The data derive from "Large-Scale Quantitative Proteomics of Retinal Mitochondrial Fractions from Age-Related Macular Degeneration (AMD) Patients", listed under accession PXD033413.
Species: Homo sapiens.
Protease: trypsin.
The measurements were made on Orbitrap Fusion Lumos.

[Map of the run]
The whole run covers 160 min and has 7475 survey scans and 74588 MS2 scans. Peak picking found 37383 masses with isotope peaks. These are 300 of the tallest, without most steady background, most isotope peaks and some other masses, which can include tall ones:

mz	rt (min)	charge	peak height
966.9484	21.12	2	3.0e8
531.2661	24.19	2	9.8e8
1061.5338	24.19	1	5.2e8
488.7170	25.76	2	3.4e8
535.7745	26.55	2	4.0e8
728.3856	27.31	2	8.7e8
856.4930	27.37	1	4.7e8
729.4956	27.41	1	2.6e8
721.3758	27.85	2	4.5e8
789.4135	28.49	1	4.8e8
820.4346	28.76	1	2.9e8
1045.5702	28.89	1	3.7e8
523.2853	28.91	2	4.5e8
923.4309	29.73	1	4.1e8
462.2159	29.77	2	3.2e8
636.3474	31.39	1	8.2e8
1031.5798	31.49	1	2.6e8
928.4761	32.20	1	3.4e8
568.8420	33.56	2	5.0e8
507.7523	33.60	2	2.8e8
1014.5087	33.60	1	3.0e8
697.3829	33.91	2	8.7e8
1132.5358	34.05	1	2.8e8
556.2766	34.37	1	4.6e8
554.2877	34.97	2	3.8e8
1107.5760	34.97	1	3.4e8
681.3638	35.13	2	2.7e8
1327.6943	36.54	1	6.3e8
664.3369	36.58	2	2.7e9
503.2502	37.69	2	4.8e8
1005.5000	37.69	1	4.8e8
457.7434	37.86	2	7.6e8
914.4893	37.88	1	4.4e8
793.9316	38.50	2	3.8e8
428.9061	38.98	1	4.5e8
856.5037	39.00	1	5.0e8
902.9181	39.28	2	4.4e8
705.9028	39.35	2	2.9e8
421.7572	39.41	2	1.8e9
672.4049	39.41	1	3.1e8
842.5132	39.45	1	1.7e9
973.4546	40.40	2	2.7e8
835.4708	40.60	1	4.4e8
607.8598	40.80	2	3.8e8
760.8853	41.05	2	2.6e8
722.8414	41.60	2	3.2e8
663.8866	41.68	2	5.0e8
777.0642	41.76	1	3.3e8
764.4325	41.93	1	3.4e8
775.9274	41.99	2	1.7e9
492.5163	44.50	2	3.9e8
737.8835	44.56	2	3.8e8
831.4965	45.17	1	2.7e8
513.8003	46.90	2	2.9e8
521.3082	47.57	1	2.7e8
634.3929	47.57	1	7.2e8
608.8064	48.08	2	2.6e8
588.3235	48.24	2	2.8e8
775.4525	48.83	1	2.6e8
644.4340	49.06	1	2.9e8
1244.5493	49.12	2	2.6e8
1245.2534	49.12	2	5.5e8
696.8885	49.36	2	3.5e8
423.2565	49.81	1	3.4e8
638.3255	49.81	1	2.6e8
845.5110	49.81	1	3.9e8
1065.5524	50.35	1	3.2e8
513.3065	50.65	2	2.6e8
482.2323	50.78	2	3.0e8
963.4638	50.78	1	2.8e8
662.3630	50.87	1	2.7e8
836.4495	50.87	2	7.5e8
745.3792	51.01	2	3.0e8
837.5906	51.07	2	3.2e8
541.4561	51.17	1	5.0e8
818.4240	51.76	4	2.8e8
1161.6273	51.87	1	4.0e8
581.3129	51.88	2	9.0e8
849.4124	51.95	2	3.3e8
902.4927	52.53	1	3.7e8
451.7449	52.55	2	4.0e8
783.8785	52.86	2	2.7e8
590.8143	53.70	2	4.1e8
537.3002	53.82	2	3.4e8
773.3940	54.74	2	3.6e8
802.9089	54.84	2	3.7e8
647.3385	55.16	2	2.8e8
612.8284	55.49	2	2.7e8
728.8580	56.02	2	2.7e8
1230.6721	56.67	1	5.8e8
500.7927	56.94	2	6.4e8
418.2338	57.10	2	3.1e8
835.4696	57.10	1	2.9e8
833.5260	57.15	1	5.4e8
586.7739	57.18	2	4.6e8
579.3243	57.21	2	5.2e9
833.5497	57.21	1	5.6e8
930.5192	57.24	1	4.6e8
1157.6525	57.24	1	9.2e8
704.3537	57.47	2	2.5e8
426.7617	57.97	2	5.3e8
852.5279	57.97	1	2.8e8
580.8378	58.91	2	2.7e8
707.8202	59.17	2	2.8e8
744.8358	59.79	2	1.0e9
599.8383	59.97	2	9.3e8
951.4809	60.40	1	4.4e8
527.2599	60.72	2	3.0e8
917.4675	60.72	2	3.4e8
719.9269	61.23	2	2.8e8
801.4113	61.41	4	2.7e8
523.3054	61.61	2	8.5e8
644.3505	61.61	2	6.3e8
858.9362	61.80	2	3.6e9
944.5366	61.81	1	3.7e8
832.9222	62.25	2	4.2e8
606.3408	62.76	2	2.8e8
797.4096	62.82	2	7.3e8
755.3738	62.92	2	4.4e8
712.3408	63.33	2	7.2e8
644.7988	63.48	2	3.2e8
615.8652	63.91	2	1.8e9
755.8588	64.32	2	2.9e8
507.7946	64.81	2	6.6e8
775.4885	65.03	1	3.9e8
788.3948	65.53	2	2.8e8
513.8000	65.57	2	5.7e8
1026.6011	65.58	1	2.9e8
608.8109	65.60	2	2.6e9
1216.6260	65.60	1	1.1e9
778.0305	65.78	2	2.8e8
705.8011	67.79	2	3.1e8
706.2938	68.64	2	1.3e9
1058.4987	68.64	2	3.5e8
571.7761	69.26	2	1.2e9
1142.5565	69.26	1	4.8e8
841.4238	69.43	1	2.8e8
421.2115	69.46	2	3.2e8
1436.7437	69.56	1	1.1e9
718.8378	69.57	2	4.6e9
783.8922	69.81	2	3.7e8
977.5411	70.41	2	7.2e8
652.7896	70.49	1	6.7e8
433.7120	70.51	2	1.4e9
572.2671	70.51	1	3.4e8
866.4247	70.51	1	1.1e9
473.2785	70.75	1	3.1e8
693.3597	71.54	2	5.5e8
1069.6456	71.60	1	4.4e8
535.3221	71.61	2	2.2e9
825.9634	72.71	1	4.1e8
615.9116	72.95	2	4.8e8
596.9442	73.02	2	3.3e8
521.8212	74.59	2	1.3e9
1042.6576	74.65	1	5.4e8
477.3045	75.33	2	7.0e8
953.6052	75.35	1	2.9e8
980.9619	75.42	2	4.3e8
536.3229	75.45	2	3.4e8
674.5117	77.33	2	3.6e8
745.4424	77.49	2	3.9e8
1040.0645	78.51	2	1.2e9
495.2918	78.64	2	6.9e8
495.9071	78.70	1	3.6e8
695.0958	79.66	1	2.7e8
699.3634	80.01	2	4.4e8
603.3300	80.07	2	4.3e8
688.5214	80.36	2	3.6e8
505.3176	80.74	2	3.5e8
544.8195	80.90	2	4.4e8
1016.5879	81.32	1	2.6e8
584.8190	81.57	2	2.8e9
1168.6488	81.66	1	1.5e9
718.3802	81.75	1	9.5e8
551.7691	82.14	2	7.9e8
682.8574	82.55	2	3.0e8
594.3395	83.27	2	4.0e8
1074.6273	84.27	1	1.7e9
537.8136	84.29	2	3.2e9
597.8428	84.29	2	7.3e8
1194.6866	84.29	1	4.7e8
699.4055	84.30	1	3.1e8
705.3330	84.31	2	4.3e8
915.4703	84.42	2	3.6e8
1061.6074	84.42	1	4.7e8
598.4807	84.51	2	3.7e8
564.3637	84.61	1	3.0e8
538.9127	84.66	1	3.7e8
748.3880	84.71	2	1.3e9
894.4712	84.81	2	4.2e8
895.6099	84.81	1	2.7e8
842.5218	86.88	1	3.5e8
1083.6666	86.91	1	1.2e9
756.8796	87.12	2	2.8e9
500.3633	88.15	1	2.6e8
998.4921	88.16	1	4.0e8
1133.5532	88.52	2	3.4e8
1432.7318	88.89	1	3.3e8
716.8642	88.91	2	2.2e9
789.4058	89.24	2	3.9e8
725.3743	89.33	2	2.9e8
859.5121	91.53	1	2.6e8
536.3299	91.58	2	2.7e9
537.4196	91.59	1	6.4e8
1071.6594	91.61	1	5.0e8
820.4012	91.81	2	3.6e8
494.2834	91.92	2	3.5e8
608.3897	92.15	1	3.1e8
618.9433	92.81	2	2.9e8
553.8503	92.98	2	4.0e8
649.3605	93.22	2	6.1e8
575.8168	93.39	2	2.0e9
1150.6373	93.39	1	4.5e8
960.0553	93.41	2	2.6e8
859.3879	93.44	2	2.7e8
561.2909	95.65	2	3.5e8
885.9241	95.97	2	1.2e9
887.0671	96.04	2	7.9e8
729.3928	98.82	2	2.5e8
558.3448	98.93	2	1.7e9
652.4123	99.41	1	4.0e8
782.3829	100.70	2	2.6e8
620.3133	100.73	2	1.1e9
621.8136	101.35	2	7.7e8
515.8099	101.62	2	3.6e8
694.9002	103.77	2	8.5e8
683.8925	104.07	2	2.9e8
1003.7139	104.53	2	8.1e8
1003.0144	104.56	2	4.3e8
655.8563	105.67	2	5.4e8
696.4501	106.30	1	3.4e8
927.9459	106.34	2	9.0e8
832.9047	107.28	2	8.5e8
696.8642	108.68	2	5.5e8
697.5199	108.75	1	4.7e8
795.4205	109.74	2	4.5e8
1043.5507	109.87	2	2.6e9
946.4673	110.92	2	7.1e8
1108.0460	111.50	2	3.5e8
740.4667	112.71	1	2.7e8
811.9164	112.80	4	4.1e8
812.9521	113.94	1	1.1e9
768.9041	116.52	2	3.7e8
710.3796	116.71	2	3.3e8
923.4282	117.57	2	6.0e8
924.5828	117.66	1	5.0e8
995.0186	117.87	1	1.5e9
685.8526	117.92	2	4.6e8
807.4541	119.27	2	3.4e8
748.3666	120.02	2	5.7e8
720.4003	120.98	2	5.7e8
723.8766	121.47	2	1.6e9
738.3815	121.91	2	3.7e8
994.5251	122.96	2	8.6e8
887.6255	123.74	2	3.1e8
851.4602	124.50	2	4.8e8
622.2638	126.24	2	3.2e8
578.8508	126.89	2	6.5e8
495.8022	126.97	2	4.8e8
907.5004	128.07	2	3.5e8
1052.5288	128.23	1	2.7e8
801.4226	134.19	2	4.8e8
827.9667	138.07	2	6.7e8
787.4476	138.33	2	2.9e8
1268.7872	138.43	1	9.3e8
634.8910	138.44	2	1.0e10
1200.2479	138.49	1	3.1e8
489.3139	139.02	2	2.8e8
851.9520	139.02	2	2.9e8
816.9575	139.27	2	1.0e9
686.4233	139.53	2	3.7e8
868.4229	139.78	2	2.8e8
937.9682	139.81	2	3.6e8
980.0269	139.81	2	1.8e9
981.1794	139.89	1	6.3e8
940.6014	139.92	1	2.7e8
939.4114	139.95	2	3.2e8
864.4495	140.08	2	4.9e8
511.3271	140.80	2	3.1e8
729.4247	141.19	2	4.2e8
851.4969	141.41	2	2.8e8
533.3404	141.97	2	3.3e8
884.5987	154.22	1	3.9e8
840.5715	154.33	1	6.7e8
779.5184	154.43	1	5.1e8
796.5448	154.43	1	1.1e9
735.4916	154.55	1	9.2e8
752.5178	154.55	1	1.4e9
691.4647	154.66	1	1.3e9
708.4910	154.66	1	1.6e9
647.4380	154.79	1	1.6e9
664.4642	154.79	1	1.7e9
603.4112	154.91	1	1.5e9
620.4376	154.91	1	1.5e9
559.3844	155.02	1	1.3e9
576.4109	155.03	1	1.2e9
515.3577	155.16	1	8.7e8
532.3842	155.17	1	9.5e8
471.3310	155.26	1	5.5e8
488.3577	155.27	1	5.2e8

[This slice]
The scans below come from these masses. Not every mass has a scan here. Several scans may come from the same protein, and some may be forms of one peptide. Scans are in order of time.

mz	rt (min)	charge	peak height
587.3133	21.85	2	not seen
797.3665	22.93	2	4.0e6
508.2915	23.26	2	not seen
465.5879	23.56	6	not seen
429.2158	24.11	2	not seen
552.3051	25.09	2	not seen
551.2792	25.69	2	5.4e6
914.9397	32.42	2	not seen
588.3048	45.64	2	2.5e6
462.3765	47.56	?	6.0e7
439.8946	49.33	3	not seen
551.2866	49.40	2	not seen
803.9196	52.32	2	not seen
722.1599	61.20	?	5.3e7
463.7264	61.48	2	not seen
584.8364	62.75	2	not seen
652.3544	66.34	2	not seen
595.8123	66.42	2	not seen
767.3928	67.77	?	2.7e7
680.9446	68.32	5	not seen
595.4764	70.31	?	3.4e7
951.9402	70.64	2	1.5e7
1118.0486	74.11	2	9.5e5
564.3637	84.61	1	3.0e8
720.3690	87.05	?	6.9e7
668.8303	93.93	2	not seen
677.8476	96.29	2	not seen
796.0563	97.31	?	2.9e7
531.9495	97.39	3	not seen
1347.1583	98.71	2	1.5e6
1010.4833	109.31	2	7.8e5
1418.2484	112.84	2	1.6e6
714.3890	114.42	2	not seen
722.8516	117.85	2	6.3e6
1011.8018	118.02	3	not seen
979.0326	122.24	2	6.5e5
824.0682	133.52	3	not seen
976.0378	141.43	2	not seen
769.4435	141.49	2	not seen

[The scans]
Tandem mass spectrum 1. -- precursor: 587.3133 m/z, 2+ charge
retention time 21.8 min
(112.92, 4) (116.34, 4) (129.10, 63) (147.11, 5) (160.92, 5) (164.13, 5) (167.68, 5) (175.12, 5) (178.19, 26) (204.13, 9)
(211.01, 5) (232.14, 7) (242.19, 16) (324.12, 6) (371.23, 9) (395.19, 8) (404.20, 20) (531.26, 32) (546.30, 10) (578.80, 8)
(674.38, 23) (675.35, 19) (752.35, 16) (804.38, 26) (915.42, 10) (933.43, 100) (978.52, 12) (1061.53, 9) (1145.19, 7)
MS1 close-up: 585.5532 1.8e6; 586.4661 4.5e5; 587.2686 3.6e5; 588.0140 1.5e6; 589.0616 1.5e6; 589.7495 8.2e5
Matches:
1. KLQEENKER: 0.98
Annotated peaks: 175.12: y1, 242.19: b2, 546.30: y4, 578.80: precursor-NH3^2+, 675.35: y5, 804.38: y6, 915.42: y7-NH3

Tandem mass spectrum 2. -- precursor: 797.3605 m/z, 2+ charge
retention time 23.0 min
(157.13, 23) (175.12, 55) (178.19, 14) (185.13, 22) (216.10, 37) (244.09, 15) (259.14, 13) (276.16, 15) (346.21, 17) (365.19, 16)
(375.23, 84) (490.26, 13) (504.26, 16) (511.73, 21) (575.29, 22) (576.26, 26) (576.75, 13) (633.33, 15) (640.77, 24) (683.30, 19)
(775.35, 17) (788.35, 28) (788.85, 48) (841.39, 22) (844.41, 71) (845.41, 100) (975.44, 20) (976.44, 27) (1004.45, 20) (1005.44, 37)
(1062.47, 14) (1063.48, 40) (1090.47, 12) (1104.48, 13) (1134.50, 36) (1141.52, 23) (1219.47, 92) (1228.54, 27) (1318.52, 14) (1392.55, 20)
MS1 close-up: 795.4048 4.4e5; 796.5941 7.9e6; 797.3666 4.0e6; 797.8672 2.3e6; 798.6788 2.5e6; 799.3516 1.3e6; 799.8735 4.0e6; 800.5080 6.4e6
Matches:
1. LAEEESC(+57.02)REDVTR: 0.99
Annotated peaks: 157.13: a2, 175.12: y1, 185.13: b2, 259.14: y2-NH3, 276.16: y2, 375.23: y3, 490.26: y4, 511.73: y8^2+, 576.26: y9^2+, 640.77: y10^2+, 788.35: precursor-H2O^2+, 788.85: precursor-NH3^2+, 975.44: b8, 1004.45: y8-H2O, 1005.44: y8-NH3, 1104.48: b9, 1134.50: y9-NH3, 1219.47: b10, 1318.52: b11, 1392.55: y11-NH3

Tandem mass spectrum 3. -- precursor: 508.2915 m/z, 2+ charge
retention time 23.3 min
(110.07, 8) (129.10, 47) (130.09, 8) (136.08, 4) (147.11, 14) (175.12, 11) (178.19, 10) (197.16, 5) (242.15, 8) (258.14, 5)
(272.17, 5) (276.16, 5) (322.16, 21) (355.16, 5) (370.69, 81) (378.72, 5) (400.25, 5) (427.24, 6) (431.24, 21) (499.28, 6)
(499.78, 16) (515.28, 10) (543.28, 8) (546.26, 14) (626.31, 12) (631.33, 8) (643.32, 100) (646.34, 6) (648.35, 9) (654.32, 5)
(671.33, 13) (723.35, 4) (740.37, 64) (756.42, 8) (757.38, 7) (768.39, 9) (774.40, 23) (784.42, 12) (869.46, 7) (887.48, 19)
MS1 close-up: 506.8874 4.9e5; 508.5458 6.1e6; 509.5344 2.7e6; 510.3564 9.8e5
Matches:
1. KLQEQLEK: 0.99
Annotated peaks: 129.10: y1-H2O, 130.09: y1-NH3, 147.11: y1, 258.14: y2-H2O, 276.16: y2, 499.28: b4, 499.78: precursor-NH3^2+, 646.34: y5, 757.38: y6-NH3, 774.40: y6, 869.46: b7, 887.48: y7

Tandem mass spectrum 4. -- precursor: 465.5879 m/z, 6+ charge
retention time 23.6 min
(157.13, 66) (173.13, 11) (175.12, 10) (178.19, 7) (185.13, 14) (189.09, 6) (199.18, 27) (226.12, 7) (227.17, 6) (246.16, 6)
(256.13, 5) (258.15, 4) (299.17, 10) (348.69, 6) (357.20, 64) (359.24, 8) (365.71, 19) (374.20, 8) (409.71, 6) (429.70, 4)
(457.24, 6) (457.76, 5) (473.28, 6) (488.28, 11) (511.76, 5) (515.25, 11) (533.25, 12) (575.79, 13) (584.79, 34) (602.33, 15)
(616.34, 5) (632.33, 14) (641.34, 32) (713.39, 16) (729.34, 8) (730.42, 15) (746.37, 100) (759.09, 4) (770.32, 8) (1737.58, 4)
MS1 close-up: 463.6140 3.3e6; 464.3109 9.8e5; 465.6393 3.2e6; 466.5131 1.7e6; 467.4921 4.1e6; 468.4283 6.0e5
Matches:
1. QVSSLSSGVIQEALATNMKLKQDIAR at M+1: 0.45
2. QVSSLSSGVIQEALATN(+0.98)MKLKQDIAR: 0.10
3. none of these: 0.45
Either deamidation, or the instrument picked a heavier isotope.
Annotated peaks for the leading candidate: 157.13: int(AL-CO), 175.12: y1, 185.13: int(AL), 246.16: y2, 357.20: y6-NH3^2+, 359.24: y3, 365.71: y6^2+, 457.24: y4-NH3, 602.33: y5, 713.39: y6-NH3, 729.34: b8-NH3, 730.42: y6, 746.37: b8

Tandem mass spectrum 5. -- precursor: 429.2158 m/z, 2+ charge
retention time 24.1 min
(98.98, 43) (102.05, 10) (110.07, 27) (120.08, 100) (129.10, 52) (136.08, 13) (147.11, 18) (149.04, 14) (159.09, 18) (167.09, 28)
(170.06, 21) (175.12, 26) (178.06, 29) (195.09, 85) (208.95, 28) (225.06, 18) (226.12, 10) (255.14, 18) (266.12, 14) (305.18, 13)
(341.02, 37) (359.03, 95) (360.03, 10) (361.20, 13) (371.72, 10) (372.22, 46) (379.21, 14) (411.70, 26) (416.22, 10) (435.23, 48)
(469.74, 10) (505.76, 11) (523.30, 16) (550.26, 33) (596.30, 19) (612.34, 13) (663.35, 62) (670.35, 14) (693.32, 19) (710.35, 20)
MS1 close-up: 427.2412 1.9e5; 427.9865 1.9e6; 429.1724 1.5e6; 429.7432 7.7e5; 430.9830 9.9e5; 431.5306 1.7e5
Matches:
1. GHLDYPR: 0.98
Annotated peaks: 110.07: imm. H, 136.08: imm. Y, 167.09: a2, 175.12: y1, 195.09: b2, 255.14: y2-NH3, 435.23: y3, 550.26: y4, 663.35: y5

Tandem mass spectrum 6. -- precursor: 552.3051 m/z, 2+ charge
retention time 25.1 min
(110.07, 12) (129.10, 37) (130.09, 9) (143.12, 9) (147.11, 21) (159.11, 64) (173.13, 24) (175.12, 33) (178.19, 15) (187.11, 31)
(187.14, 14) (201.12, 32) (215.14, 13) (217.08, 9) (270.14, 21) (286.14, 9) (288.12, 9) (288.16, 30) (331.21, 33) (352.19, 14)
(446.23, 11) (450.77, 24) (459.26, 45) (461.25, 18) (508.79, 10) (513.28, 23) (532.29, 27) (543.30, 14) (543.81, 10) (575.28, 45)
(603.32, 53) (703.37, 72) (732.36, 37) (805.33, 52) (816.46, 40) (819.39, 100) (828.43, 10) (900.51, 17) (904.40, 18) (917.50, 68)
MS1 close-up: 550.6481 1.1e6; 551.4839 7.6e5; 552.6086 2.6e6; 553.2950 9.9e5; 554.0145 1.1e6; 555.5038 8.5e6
Matches:
1. SVTLKEDGVR: 0.99
Annotated peaks: 159.11: a2, 173.13: int(VT-CO), 175.12: y1, 187.11: b2, 187.14: int(TL-CO), 201.12: int(VT), 215.14: int(TL), 270.14: b3-H2O, 288.16: b3, 331.21: y3, 352.19: y6^2+, 446.23: y4, 459.26: y8^2+, 508.79: y9^2+, 543.30: precursor-H2O^2+, 575.28: y5, 703.37: y6, 816.46: y7, 917.50: y8

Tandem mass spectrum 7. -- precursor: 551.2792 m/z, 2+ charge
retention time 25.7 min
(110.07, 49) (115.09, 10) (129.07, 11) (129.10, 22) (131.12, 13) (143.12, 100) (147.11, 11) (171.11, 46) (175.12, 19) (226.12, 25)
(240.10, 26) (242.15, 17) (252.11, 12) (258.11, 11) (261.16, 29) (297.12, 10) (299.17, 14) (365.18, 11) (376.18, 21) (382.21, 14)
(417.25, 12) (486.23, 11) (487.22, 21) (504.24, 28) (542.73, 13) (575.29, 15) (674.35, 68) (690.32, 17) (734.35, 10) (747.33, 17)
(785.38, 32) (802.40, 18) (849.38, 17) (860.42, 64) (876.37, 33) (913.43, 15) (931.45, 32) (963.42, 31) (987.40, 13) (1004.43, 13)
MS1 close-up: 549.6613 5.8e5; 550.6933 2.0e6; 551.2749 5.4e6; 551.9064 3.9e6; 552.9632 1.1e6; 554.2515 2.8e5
Matches:
1. GLEQGIQDNK: 0.99
Annotated peaks: 129.10: y1-H2O, 143.12: a2, 147.11: y1, 171.11: b2, 240.10: int(EQ-H2O), 242.15: int(IQ), 258.11: int(EQ), 261.16: y2, 299.17: int(QGI), 376.18: y3, 486.23: y4-H2O, 487.22: y4-NH3, 504.24: y4, 674.35: y6, 785.38: y7-NH3, 802.40: y7, 913.43: y8-H2O, 931.45: y8
Probable co-eluting peptide: HNDMADLER, charge 2, m/z 550.74; its peaks: 175.12: y1, 252.11: b2, 417.25: y3, 734.35: y6, 849.38: y7, 963.42: y8

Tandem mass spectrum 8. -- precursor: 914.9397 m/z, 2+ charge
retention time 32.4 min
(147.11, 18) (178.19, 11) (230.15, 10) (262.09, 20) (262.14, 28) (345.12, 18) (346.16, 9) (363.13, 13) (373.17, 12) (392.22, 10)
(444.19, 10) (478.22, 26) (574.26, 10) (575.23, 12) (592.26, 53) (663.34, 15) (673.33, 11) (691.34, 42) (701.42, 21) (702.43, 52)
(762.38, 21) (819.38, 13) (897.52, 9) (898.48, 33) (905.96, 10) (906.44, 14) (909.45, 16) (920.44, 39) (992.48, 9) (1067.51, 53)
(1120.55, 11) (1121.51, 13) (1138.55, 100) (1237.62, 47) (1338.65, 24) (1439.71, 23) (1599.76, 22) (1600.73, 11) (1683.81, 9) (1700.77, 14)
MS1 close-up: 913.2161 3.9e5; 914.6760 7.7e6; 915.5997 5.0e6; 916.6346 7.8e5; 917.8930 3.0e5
Matches:
1. KTC(+57.02)TTVAFTQVNSEDK: 0.99
Annotated peaks: 147.11: y1, 230.15: b2, 262.09: int(TC(+57.02)), 262.14: y2, 345.12: int(TC(+57.02)T-H2O), 363.13: int(TC(+57.02)T), 373.17: y3-H2O, 478.22: y4, 574.26: b5-H2O, 575.23: y5-NH3, 592.26: y5, 663.34: a6, 673.33: b6-H2O, 691.34: b6, 762.38: b7, 819.38: y7, 906.44: precursor-NH3^2+, 909.45: b8, 920.44: y8, 992.48: b9-H2O, 1067.51: y9, 1120.55: b10-H2O, 1121.51: b10-NH3, 1138.55: b10, 1237.62: b11, 1338.65: y12, 1439.71: y13, 1599.76: y14, 1700.77: y15

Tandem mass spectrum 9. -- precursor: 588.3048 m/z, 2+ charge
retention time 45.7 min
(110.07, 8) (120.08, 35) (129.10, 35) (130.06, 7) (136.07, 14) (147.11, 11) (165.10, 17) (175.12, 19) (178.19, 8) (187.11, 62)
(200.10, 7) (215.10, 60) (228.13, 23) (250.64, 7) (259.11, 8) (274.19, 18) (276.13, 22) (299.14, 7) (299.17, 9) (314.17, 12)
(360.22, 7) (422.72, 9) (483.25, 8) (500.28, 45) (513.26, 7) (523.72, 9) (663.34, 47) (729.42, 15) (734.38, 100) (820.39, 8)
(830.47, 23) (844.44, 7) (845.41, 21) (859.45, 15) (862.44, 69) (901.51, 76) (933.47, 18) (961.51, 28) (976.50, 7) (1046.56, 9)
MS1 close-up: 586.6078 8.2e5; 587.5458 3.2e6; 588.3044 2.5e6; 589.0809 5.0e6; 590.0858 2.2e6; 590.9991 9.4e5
Matches:
1. DVVQAYPEVR: 0.99
Annotated peaks: 136.07: imm. Y, 175.12: y1, 187.11: a2, 200.10: int(QA), 215.10: b2, 228.13: int(VQ), 274.19: y2, 299.17: int(VQA), 314.17: b3, 422.72: y7-H2O^2+, 483.25: y4-NH3, 500.28: y4, 513.26: b5, 663.34: y5, 734.38: y6, 844.44: y7-H2O, 845.41: y7-NH3, 862.44: y7, 961.51: y8

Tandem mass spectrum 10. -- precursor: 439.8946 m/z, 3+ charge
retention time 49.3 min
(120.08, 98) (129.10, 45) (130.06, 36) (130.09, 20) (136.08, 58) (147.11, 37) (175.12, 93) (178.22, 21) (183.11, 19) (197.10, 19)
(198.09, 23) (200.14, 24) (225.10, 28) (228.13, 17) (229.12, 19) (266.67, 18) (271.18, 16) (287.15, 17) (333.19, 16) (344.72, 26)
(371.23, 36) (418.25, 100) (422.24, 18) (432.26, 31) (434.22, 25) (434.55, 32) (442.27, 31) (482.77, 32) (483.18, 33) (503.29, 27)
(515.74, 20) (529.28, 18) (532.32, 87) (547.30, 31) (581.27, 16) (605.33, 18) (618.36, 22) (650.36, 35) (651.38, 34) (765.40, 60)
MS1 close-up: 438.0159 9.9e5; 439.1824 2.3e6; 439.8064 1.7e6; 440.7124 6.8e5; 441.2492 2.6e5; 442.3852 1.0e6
Matches:
1. QNE(-18.01)EFRPFIR: 0.55
2. none of these: 0.45
Annotated peaks: 120.08: imm. F, 175.12: y1, 225.10: b2-H2O, 266.67: y4^2+, 271.18: y2-NH3, 344.72: y5^2+, 418.25: y6^2+, 434.22: precursor-NH3^3+, 434.55: precursor-NH3^3+ isotope, 482.77: y7^2+, 483.18: b4, 515.74: b8^2+, 529.28: y8-H2O^2+, 532.32: y4

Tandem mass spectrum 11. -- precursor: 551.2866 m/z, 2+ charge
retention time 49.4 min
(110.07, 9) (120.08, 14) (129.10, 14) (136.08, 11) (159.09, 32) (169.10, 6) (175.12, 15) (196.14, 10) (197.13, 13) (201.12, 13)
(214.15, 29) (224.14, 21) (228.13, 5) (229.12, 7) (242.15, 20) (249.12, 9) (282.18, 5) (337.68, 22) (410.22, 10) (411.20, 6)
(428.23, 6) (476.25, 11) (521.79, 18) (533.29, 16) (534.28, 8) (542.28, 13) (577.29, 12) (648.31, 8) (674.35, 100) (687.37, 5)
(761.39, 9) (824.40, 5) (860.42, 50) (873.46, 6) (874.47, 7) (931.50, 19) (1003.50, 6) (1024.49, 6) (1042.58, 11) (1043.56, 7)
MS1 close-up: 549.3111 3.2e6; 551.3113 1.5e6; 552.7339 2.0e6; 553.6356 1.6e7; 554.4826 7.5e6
Matches:
1. QLWPTATER: 0.99
Annotated peaks: 159.09: imm. W, 175.12: y1, 214.15: a2, 224.14: b2-H2O, 242.15: b2, 337.68: y6^2+, 410.22: b3-H2O, 411.20: b3-NH3, 428.23: b3, 476.25: y4, 542.28: precursor-H2O^2+, 577.29: y5, 674.35: y6, 860.42: y7

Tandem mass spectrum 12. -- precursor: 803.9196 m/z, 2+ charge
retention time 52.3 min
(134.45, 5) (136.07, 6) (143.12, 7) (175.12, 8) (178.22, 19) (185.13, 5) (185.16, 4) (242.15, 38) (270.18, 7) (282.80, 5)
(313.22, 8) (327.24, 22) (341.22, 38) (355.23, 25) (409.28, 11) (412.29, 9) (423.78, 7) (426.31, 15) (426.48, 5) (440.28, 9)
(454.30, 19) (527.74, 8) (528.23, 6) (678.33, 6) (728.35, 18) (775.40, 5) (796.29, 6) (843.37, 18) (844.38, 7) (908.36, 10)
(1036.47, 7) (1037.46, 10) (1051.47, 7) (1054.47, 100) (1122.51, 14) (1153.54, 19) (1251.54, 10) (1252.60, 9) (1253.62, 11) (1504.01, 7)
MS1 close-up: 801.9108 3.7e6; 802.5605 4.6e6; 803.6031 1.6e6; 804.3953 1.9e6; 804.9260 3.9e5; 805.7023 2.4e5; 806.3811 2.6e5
Matches:
1. LAGIVVPNDGNC(+57.02)HLK: 0.99
Annotated peaks: 185.13: b2, 242.15: b3, 270.18: int(GIV), 327.24: a4, 341.22: int(AGIV), 355.23: b4, 409.28: int(IVVP), 426.31: a5, 454.30: b5, 527.74: y9^2+, 728.35: y6, 843.37: y7, 1036.47: y9-H2O, 1054.47: y9, 1153.54: y10, 1252.60: y11, 1253.62: y11 isotope

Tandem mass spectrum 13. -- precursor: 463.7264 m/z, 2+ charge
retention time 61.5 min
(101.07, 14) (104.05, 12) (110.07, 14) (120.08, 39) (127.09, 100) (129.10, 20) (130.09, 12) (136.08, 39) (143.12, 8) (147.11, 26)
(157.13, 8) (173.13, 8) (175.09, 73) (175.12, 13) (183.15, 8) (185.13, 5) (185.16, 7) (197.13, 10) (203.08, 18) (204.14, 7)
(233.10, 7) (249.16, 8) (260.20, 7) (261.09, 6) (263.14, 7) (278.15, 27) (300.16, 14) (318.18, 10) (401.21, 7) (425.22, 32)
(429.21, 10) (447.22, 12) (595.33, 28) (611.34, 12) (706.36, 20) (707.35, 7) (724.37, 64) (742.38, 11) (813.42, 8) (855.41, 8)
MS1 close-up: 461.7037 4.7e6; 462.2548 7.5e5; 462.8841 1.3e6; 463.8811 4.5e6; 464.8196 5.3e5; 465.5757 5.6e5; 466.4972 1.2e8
Matches:
1. AMEGIFMK: 0.99
Annotated peaks: 104.05: imm. M, 120.08: imm. F, 129.10: y1-H2O, 130.09: y1-NH3, 147.11: y1, 175.09: a2, 203.08: b2, 233.10: int(ME-CO), 261.09: int(ME), 278.15: y2, 300.16: int(EGI), 318.18: int(GIF), 425.22: y3, 447.22: int(EGIF), 595.33: y5, 706.36: y6-H2O, 707.35: y6-NH3, 724.37: y6, 855.41: y7

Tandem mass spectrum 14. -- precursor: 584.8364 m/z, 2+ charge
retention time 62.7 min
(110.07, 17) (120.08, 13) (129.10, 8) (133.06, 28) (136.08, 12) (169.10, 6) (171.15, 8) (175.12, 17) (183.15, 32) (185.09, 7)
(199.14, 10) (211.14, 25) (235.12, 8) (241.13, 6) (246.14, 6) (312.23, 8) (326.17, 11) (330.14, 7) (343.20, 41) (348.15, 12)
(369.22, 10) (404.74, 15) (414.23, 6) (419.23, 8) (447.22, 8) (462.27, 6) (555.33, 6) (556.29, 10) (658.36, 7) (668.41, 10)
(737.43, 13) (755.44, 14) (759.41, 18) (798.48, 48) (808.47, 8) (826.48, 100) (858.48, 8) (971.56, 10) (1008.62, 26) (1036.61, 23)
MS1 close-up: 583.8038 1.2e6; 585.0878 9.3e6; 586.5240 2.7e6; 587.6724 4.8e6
Matches:
1. TRPSLLSAPIN: 0.99
Annotated peaks: 133.06: y1, 169.10: int(AP), 183.15: int(PI-CO), 185.09: int(PS), 211.14: int(PI), 241.13: b2-NH3, 246.14: y2, 326.17: y3-NH3, 343.20: y3, 369.22: b7-H2O^2+, 404.74: b8-H2O^2+, 414.23: y4, 462.27: b9^2+, 555.33: b5, 668.41: b6, 737.43: b7-H2O, 755.44: b7, 798.48: a8, 808.47: b8-H2O, 826.48: b8, 1008.62: a10, 1036.61: b10

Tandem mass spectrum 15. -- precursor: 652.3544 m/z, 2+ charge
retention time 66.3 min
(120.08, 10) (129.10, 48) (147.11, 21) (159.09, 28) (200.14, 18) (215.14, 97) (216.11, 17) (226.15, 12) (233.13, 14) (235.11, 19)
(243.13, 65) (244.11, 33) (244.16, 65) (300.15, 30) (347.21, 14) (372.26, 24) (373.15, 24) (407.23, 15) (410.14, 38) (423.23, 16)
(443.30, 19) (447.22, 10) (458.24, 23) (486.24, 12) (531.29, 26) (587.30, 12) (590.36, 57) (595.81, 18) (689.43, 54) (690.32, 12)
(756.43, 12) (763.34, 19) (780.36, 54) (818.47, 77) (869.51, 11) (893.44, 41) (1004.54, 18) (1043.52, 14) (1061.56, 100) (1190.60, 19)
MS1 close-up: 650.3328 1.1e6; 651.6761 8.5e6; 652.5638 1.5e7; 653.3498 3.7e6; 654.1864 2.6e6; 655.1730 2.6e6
Matches:
1. LEGWEVFAKPK: 0.99
Annotated peaks: 120.08: imm. F, 129.10: y1-H2O, 147.11: y1, 159.09: imm. W, 200.14: int(AK), 215.14: a2, 216.11: int(GW-CO), 226.15: y2-H2O, 243.13: b2, 244.11: int(GW), 244.16: y2, 300.15: b3, 347.21: int(FAK), 372.26: y3, 373.15: int(EGW), 443.30: y4, 447.22: int(EVFA), 458.24: a4, 486.24: b4, 531.29: y9^2+, 587.30: y10-NH3^2+, 590.36: y5, 595.81: y10^2+, 689.43: y6, 818.47: y7, 1004.54: y8, 1043.52: b9-NH3, 1061.56: y9, 1190.60: y10
Probable co-eluting peptide: DFM(+15.99)IQGGDFTR, charge 2, m/z 651.79; its peaks: 410.14: b3, 423.23: y3, 780.36: y7, 893.44: y8

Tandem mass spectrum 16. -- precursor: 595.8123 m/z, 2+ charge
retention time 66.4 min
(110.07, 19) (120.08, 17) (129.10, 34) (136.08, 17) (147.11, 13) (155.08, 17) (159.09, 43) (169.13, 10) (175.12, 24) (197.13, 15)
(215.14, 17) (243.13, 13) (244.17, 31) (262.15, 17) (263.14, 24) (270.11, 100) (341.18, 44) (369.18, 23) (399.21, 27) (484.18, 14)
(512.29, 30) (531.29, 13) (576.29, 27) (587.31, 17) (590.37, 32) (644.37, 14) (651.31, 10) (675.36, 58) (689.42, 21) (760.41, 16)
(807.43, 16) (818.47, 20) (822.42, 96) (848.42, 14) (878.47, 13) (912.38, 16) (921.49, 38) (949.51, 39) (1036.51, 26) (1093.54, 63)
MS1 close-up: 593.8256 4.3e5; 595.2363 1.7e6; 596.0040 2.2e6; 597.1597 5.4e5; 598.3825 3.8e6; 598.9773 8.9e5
Against scan 15, the neutral mass is about 113.08 Da lighter. Recurring here: that scan's y1, y2, y5, y7 and y9^2+.
Matches:
1. EGWEVFAKPK: 0.95
Annotated peaks: 120.08: imm. F, 129.10: y1-H2O, 147.11: y1, 159.09: imm. W, 244.17: y2, 484.18: b4-H2O, 531.29: y9^2+, 590.37: y5, 818.47: y7

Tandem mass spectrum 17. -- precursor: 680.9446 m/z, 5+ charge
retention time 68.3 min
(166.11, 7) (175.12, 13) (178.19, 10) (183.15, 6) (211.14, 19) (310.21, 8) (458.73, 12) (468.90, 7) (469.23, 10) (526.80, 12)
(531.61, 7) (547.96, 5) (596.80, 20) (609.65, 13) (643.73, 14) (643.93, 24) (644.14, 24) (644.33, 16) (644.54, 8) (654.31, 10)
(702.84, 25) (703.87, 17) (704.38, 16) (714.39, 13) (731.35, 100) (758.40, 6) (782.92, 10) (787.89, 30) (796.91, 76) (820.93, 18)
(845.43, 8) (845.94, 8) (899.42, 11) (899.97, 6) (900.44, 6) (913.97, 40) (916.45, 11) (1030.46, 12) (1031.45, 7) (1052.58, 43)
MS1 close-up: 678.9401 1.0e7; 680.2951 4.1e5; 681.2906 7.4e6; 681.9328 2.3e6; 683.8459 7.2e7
Matches:
1. ADFREPNAEVPRPIPHIGPDYIPTEEERR: 0.90
Annotated peaks: 166.11: y2^2+, 175.12: y1, 183.15: int(PI-CO), 211.14: int(PI), 458.73: y7^2+, 468.90: y11^3+, 469.23: y11^3+ isotope, 531.61: b14^3+, 596.80: y9^2+, 609.65: b16^3+, 643.73: y27^5+, 643.93: y27^5+ isotope, 644.14: y27^5+ 2nd isotope, 644.33: y27^5+ 3rd isotope, 654.31: y10^2+, 702.84: y11^2+, 731.35: y12^2+, 787.89: y13^2+, 796.91: b14^2+, 899.42: y7-NH3, 913.97: b16^2+, 916.45: y7, 1030.46: b9

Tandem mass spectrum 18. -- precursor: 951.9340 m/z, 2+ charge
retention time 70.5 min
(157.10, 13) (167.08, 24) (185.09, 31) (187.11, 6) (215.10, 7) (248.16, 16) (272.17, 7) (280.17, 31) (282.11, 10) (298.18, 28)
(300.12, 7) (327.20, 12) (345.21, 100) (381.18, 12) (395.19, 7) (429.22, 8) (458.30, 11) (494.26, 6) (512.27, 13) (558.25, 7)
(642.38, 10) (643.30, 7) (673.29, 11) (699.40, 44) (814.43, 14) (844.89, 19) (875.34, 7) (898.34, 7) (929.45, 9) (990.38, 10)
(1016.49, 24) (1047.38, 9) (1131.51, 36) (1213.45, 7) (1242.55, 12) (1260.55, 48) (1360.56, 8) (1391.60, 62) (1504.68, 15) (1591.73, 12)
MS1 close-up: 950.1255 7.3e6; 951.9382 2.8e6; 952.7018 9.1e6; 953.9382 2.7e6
Matches:
1. VDPSLMEDSDDGPSLPTK: 0.99
Annotated peaks: 157.10: int(PS-CO), 167.08: int(PS-H2O), 185.09: int(PS), 187.11: a2, 215.10: b2, 248.16: y2, 280.17: int(PSL-H2O), 282.11: int(DPS-H2O), 298.18: int(PSL), 300.12: int(DPS), 327.20: y3-H2O, 345.21: y3, 381.18: b4-H2O, 429.22: int(PSLM), 458.30: y4, 494.26: b5-H2O, 512.27: b5, 642.38: y6, 673.29: int(PSLMED), 699.40: y7, 814.43: y8, 844.89: y16^2+, 929.45: y9, 1016.49: y10, 1131.51: y11, 1242.55: y12-H2O, 1260.55: y12, 1391.60: y13, 1504.68: y14

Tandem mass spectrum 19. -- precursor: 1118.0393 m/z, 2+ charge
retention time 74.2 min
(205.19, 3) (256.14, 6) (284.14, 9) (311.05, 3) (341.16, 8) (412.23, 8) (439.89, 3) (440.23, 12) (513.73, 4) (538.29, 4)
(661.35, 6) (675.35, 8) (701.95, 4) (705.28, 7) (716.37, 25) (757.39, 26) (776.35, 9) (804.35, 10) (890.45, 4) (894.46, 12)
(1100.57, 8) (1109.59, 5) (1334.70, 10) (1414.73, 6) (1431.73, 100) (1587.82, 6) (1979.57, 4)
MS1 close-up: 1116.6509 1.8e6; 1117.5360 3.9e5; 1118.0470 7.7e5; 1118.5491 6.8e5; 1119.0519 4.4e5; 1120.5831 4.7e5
Matches:
1. FGC(+57.02)PWGVPPETIHPGNVQSR: 0.90
Annotated peaks: 256.14: int(PW-CO), 284.14: int(PW), 341.16: int(PWG), 440.23: int(PWGV), 538.29: int(PPETI), 675.35: int(PPETIH), 705.28: b6, 716.37: y13^2+, 757.39: y7, 776.35: a7, 804.35: b7, 894.46: y8, 1334.70: y12, 1414.73: y13-NH3, 1431.73: y13, 1587.82: y15

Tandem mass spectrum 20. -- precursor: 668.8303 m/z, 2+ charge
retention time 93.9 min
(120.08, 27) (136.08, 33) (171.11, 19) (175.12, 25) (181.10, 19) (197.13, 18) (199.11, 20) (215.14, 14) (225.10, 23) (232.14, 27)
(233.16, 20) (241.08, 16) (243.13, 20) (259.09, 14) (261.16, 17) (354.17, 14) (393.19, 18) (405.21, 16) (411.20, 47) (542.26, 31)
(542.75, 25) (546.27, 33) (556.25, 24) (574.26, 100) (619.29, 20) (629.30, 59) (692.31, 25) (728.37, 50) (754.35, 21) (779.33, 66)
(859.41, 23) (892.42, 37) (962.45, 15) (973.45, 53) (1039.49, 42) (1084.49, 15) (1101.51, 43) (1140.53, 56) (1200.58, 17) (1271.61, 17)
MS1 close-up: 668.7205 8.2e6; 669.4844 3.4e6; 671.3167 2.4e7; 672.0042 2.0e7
Matches:
1. VPTFLSMDVDGR: 0.99
Annotated peaks: 120.08: imm. F, 175.12: y1, 197.13: b2, 232.14: y2, 619.29: y11^2+, 779.33: y7, 892.42: y8, 1039.49: y9, 1140.53: y10
Probable co-eluting peptide: HSSVYPTQEELEAVQNMVSHTER, charge 4, m/z 668.56; its peaks: 225.10: b2, 405.21: y3, 411.20: b4, 574.26: b5, 629.30: y5, 728.37: y6, 859.41: y7, 973.45: y8, 1101.51: y9, 1200.58: y10, 1271.61: y11

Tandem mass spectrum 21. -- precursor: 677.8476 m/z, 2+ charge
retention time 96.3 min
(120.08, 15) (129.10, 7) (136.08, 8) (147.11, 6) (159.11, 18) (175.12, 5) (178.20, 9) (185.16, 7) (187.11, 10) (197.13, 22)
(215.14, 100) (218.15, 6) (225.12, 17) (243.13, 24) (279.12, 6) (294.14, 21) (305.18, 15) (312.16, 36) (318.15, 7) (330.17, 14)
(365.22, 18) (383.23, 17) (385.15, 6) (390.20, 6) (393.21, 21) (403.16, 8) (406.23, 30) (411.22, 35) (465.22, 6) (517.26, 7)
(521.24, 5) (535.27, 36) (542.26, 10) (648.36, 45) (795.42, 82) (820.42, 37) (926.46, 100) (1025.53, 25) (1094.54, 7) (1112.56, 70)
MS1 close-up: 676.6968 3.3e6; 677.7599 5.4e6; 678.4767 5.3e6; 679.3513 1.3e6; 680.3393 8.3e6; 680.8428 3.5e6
Matches:
1. ELSVMFIETSAK: 0.99
Annotated peaks: 120.08: imm. F, 129.10: y1-H2O, 147.11: y1, 159.11: int(SV-CO), 187.11: int(SV), 215.14: a2, 218.15: y2, 225.12: b2-H2O, 243.13: b2, 279.12: int(MF), 305.18: y3, 312.16: b3-H2O, 318.15: int(SVM), 330.17: b3, 390.20: int(FIE), 406.23: y4, 411.22: b4-H2O, 465.22: int(SVMF), 517.26: y5-H2O, 521.24: int(MFIE), 535.27: y5, 542.26: b5-H2O, 648.36: y6, 795.42: y7, 820.42: b7, 926.46: y8, 1025.53: y9, 1094.54: y10-H2O, 1112.56: y10

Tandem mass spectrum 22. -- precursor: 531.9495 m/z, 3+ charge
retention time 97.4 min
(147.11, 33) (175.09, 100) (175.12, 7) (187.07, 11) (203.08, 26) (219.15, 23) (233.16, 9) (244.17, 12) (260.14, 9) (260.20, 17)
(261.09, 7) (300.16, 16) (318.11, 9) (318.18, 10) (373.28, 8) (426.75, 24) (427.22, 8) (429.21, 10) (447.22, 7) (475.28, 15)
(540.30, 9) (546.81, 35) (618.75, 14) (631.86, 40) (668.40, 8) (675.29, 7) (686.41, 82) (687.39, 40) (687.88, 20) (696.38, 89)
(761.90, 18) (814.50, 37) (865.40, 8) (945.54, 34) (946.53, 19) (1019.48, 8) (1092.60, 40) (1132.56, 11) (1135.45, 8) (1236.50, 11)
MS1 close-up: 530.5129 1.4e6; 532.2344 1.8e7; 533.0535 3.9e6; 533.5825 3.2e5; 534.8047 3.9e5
Against scan 13, the neutral mass is about 667.39 Da heavier. Shared peaks include that scan's b2 and y1. Shifted by that mass: that scan's y2 to 945.54 (y8 here), y3 to 1092.60 (y9 here).
Matches:
1. AMEGIFMKPSELLK: 0.99
Annotated peaks: 147.11: y1, 175.09: a2, 187.07: int(EG), 203.08: b2, 260.14: int(MK), 260.20: y2, 261.09: int(ME), 300.16: int(EGI), 318.11: int(MEG), 318.18: int(GIF), 373.28: y3, 427.22: int(PSEL), 447.22: int(EGIF), 540.30: int(PSELL), 546.81: y9^2+, 631.86: y11^2+, 668.40: y6-H2O, 686.41: y6, 696.38: y12^2+, 761.90: y13^2+, 814.50: y7, 945.54: y8, 1092.60: y9

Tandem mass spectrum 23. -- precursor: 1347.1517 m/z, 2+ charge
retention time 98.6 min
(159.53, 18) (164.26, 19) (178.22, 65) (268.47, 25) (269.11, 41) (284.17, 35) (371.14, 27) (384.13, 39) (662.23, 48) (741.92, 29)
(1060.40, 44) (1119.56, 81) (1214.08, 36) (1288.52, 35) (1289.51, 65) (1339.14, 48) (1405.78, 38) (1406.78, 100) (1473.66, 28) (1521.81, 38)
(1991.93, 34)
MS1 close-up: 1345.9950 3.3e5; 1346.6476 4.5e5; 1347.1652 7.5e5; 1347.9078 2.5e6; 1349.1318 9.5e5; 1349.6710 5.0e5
Matches:
1. MHDYDGNNLLDGLELSTAITHVHK: 0.90
Annotated peaks: 269.11: b2, 284.17: y2, 384.13: b3, 662.23: b5, 1288.52: b11, 1405.78: y13

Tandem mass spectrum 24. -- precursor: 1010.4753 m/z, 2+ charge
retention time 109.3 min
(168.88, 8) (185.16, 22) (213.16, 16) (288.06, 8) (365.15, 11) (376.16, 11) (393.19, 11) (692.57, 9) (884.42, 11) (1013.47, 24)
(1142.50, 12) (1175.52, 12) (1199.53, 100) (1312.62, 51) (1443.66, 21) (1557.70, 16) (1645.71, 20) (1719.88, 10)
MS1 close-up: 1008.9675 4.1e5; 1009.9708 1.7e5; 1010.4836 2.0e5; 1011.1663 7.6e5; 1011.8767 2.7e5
Matches:
1. VLYSNMLGEENTYLW(+31.99)R: 0.90
Annotated peaks: 185.16: a2, 213.16: b2, 365.15: int(YSN), 376.16: y2-NH3, 393.19: y2, 884.42: y6, 1013.47: y7, 1142.50: y8, 1199.53: y9, 1312.62: y10, 1443.66: y11, 1557.70: y12

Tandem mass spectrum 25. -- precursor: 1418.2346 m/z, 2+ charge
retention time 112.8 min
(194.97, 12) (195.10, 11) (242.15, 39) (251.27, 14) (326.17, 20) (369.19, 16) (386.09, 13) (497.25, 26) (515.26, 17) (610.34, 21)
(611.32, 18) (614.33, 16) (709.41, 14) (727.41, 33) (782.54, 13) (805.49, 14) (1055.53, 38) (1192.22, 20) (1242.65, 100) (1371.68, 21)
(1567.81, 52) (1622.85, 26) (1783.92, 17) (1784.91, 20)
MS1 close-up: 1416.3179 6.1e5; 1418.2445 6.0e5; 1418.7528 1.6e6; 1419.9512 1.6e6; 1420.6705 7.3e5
Matches:
1. IQWSIVPEVSEPVEPPKEDLTVSEK: 0.90
Annotated peaks: 242.15: b2, 326.17: int(VPE), 497.25: b4-H2O, 515.26: b4, 610.34: b5-H2O, 611.32: b5-NH3, 709.41: b6-H2O, 727.41: b6, 1242.65: y11, 1371.68: y12, 1567.81: y14, 1783.92: y16, 1784.91: y16 isotope

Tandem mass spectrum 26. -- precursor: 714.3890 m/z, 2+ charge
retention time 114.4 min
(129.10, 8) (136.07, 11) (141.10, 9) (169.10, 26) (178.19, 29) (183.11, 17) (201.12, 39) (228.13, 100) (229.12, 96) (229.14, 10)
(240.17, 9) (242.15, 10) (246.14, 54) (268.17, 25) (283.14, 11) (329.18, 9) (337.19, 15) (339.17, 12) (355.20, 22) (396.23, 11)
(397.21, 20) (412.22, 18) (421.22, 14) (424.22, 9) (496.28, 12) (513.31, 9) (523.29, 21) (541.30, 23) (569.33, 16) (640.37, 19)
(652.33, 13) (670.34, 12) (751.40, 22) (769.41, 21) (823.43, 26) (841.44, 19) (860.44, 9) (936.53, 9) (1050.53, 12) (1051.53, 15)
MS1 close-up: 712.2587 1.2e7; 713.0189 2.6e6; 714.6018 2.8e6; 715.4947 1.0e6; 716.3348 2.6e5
Matches:
1. VEPAVSSVVNSIQV: 0.90
Annotated peaks: 201.12: a2, 228.13: y2-H2O, 229.12: b2, 229.14: y2-H2O isotope, 246.14: y2, 268.17: int(PAV), 329.18: int(SIQ), 355.20: int(PAVS), 397.21: b4, 496.28: b5, 541.30: int(PAVSSV), 652.33: b7-H2O, 670.34: b7, 751.40: b8-H2O, 769.41: b8, 1051.53: b11-H2O

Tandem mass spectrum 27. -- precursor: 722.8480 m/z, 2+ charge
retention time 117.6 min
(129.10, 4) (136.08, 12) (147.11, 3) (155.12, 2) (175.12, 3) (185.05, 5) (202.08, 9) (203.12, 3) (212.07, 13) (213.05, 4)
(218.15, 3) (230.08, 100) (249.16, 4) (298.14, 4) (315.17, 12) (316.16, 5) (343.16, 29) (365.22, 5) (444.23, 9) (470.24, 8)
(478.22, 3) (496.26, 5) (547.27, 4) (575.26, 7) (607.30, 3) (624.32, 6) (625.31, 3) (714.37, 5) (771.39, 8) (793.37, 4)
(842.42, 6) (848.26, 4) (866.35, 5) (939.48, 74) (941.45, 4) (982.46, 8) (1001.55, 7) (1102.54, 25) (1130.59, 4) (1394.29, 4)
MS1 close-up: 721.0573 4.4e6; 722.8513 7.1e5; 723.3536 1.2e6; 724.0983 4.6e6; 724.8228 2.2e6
Matches:
1. DNIYPAFQMFAK: 0.99
Annotated peaks: 129.10: y1-H2O, 136.08: imm. Y, 147.11: y1, 202.08: a2, 212.07: b2-H2O, 213.05: b2-NH3, 218.15: y2, 230.08: b2, 315.17: a3, 316.16: int(PAF), 343.16: b3, 365.22: y3, 444.23: int(PAFQ), 470.24: y8^2+, 496.26: y4, 575.26: int(PAFQM), 607.30: y5-NH3, 624.32: y5, 771.39: y6, 842.42: y7, 939.48: y8, 1102.54: y9

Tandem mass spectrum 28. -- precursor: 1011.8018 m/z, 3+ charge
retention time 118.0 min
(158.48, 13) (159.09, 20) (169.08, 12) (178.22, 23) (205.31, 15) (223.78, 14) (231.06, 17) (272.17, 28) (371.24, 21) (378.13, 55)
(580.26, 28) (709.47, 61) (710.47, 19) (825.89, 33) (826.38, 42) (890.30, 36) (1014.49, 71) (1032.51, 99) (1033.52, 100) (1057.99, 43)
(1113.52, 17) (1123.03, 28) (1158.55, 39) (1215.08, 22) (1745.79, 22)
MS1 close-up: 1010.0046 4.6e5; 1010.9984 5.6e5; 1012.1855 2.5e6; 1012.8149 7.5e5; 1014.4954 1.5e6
Matches:
1. DDFLDLAESPNASDTEC(+57.02)SDEIPLKVPR: 0.90
Annotated peaks: 231.06: b2, 272.17: y2, 371.24: y3, 378.13: b3, 709.47: y6, 1014.49: y18^2+, 1113.52: y20-H2O^2+

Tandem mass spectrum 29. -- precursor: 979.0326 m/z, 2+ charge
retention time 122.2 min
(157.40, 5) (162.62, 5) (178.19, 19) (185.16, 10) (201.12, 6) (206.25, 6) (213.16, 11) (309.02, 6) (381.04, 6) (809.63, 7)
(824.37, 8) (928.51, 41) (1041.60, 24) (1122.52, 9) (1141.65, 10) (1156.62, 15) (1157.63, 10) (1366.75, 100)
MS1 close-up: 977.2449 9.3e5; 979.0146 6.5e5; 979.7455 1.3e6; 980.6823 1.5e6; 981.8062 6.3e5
Matches:
1. LVYSQPLDLPESVEVIR: 0.90
Annotated peaks: 185.16: a2, 213.16: b2, 928.51: y8, 1041.60: y9, 1156.62: y10, 1366.75: y12

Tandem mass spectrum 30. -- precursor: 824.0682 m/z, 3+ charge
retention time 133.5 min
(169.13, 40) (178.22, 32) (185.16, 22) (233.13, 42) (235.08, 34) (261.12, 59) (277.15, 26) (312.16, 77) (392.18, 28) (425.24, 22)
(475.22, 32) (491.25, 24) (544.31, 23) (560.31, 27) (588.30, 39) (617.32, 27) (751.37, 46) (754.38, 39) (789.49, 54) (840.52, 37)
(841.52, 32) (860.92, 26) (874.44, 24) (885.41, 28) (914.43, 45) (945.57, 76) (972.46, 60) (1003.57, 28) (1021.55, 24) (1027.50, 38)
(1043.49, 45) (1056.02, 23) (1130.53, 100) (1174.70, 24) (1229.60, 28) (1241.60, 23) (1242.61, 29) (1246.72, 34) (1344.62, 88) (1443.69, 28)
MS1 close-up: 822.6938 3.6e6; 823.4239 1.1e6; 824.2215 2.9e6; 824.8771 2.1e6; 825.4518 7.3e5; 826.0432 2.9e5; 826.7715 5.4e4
Matches:
1. YPVDLYYLVDVSASMHNNIEK: 0.98
Annotated peaks: 233.13: a2, 261.12: b2, 277.15: int(LY), 312.16: int(PVD), 392.18: int(DLY), 425.24: int(PVDL), 475.22: b4, 491.25: int(VDLY), 560.31: a5, 588.30: b5, 617.32: y5, 751.37: b6, 754.38: y6, 885.41: y7, 914.43: b7, 972.46: y8, 1027.50: b8, 1043.49: y9, 1056.02: y18^2+, 1130.53: y10, 1229.60: y11, 1241.60: b10, 1242.61: b10 isotope, 1344.62: y12, 1443.69: y13

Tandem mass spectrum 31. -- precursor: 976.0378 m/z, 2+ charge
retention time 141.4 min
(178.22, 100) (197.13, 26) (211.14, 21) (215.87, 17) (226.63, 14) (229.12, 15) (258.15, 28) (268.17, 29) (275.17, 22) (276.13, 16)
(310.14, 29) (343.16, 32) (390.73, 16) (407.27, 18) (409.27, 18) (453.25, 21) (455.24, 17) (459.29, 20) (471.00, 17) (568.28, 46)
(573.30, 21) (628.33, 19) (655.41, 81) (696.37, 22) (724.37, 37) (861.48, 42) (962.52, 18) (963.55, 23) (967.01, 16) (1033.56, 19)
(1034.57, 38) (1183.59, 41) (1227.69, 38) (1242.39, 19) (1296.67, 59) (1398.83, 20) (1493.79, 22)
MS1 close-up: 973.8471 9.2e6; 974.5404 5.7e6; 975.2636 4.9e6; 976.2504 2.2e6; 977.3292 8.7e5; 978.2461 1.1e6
Matches:
1. PPDIMGIGPAYAIPVALQK: 0.90
Annotated peaks: 258.15: y2-NH3, 268.17: int(IGP), 275.17: y2, 310.14: b3, 459.29: y4, 655.41: y6, 696.37: a7, 724.37: b7, 1183.59: b12, 1227.69: y12, 1296.67: b13

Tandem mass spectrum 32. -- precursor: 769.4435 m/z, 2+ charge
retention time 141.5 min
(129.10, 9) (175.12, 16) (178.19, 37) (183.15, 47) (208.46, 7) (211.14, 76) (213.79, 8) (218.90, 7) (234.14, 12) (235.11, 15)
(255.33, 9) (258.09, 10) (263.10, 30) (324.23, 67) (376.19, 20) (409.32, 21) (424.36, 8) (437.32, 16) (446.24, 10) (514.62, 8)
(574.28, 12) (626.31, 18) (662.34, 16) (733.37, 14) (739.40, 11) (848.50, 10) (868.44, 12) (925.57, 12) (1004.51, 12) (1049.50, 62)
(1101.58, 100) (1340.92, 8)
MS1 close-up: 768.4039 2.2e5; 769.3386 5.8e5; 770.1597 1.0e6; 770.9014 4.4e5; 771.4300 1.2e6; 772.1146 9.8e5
Matches:
1. LPLLPGTIAGEIESK: 0.99
Annotated peaks: 129.10: y1-H2O, 183.15: a2, 211.14: b2, 234.14: y2, 324.23: b3, 409.32: a4, 437.32: b4, 662.34: y6, 733.37: y7, 1101.58: y11

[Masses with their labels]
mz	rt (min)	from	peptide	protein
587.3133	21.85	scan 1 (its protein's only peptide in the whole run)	KLQEENKER	AXDND1 (rests on one peptide)
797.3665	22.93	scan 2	LAEEESC(+57.02)REDVTR	GLG1
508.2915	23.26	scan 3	KLQEQLEK	RRBP1
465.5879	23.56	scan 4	QVSSLSSGVIQEALATNMKLKQDIAR at M+1 (only a guess)	MACF1, if the peptide is right
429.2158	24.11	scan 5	GHLDYPR	MAN2A1
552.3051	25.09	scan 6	SVTLKEDGVR	SLC25A3
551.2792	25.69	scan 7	GLEQGIQDNK	MAN2A1
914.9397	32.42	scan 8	KTC(+57.02)TTVAFTQVNSEDK	RPL7A
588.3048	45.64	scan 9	DVVQAYPEVR	DHX9
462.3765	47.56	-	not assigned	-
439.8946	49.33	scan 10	QNE(-18.01)EFRPFIR (uncertain)	RER1, if the peptide is right
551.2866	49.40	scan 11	QLWPTATER	ATP11A
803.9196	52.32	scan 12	LAGIVVPNDGNC(+57.02)HLK	ITGB8
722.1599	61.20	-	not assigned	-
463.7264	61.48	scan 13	AMEGIFMK	SDF2
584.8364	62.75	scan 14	TRPSLLSAPIN	SLC66A1
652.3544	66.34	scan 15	LEGWEVFAKPK	NDUFA11
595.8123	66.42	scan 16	EGWEVFAKPK	NDUFA11
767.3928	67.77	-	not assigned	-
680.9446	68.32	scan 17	ADFREPNAEVPRPIPHIGPDYIPTEEERR	OCIAD1
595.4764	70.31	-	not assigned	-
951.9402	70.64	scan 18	VDPSLMEDSDDGPSLPTK	RER1
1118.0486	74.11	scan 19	FGC(+57.02)PWGVPPETIHPGNVQSR	MAN2A1
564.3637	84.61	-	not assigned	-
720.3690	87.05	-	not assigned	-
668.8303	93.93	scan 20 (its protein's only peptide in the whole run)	VPTFLSMDVDGR	AADAT (rests on one peptide)
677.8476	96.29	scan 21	ELSVMFIETSAK	RAB6B
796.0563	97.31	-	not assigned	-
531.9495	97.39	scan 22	AMEGIFMKPSELLK	SDF2
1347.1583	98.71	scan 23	MHDYDGNNLLDGLELSTAITHVHK	MCFD2
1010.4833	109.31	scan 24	VLYSNMLGEENTYLW(+31.99)R	SLC25A3
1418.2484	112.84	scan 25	IQWSIVPEVSEPVEPPKEDLTVSEK	GRAMD4
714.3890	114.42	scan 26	VEPAVSSVVNSIQV	RRBP1
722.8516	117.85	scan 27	DNIYPAFQMFAK	SLC12A2
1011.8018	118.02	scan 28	DDFLDLAESPNASDTEC(+57.02)SDEIPLKVPR	GRAMD4
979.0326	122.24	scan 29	LVYSQPLDLPESVEVIR	DMXL2
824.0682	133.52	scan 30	YPVDLYYLVDVSASMHNNIEK	ITGB8
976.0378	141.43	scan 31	PPDIMGIGPAYAIPVALQK	ACAA1
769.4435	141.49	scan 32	LPLLPGTIAGEIESK	ITGB8

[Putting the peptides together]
- Scans 3 and 26: 2 peptides of Ribosome-binding protein 1 (RRBP1, Q9P2E9). These scans cover residues 149-162 and 1390-1397 of its 1410 residues.
- Scans 5, 7 and 19: 3 peptides of Alpha-mannosidase 2 (MAN2A1, Q16706). These scans cover residues 29-35, 380-399 and 965-974 of its 1144 residues.
- Scans 6 and 24: 2 peptides of Solute carrier family 25 member 3 (SLC25A3, Q00325). These scans cover residues 108-117 and 146-161 of its 362 residues.
- Scans 12, 30 and 32: 3 peptides of Integrin beta-8 (ITGB8, P26012). These scans cover residues 145-165, 296-310 and 355-369 of its 769 residues.
- Scans 13 and 22: 2 peptides of Stromal cell-derived factor 2 (SDF2, Q99470). These scans cover residues 190-203 of its 211 residues.
- Scans 15 and 16: 2 peptides of NADH dehydrogenase [ubiquinone] 1 alpha subcomplex subunit 11 (NDUFA11, Q86Y39). These scans cover residues 130-140 of its 141 residues.
- Scans 25 and 28: 2 peptides of GRAM domain-containing protein 4 (GRAMD4, Q6IC98). These scans cover residues 16-42 and 274-298 of its 578 residues.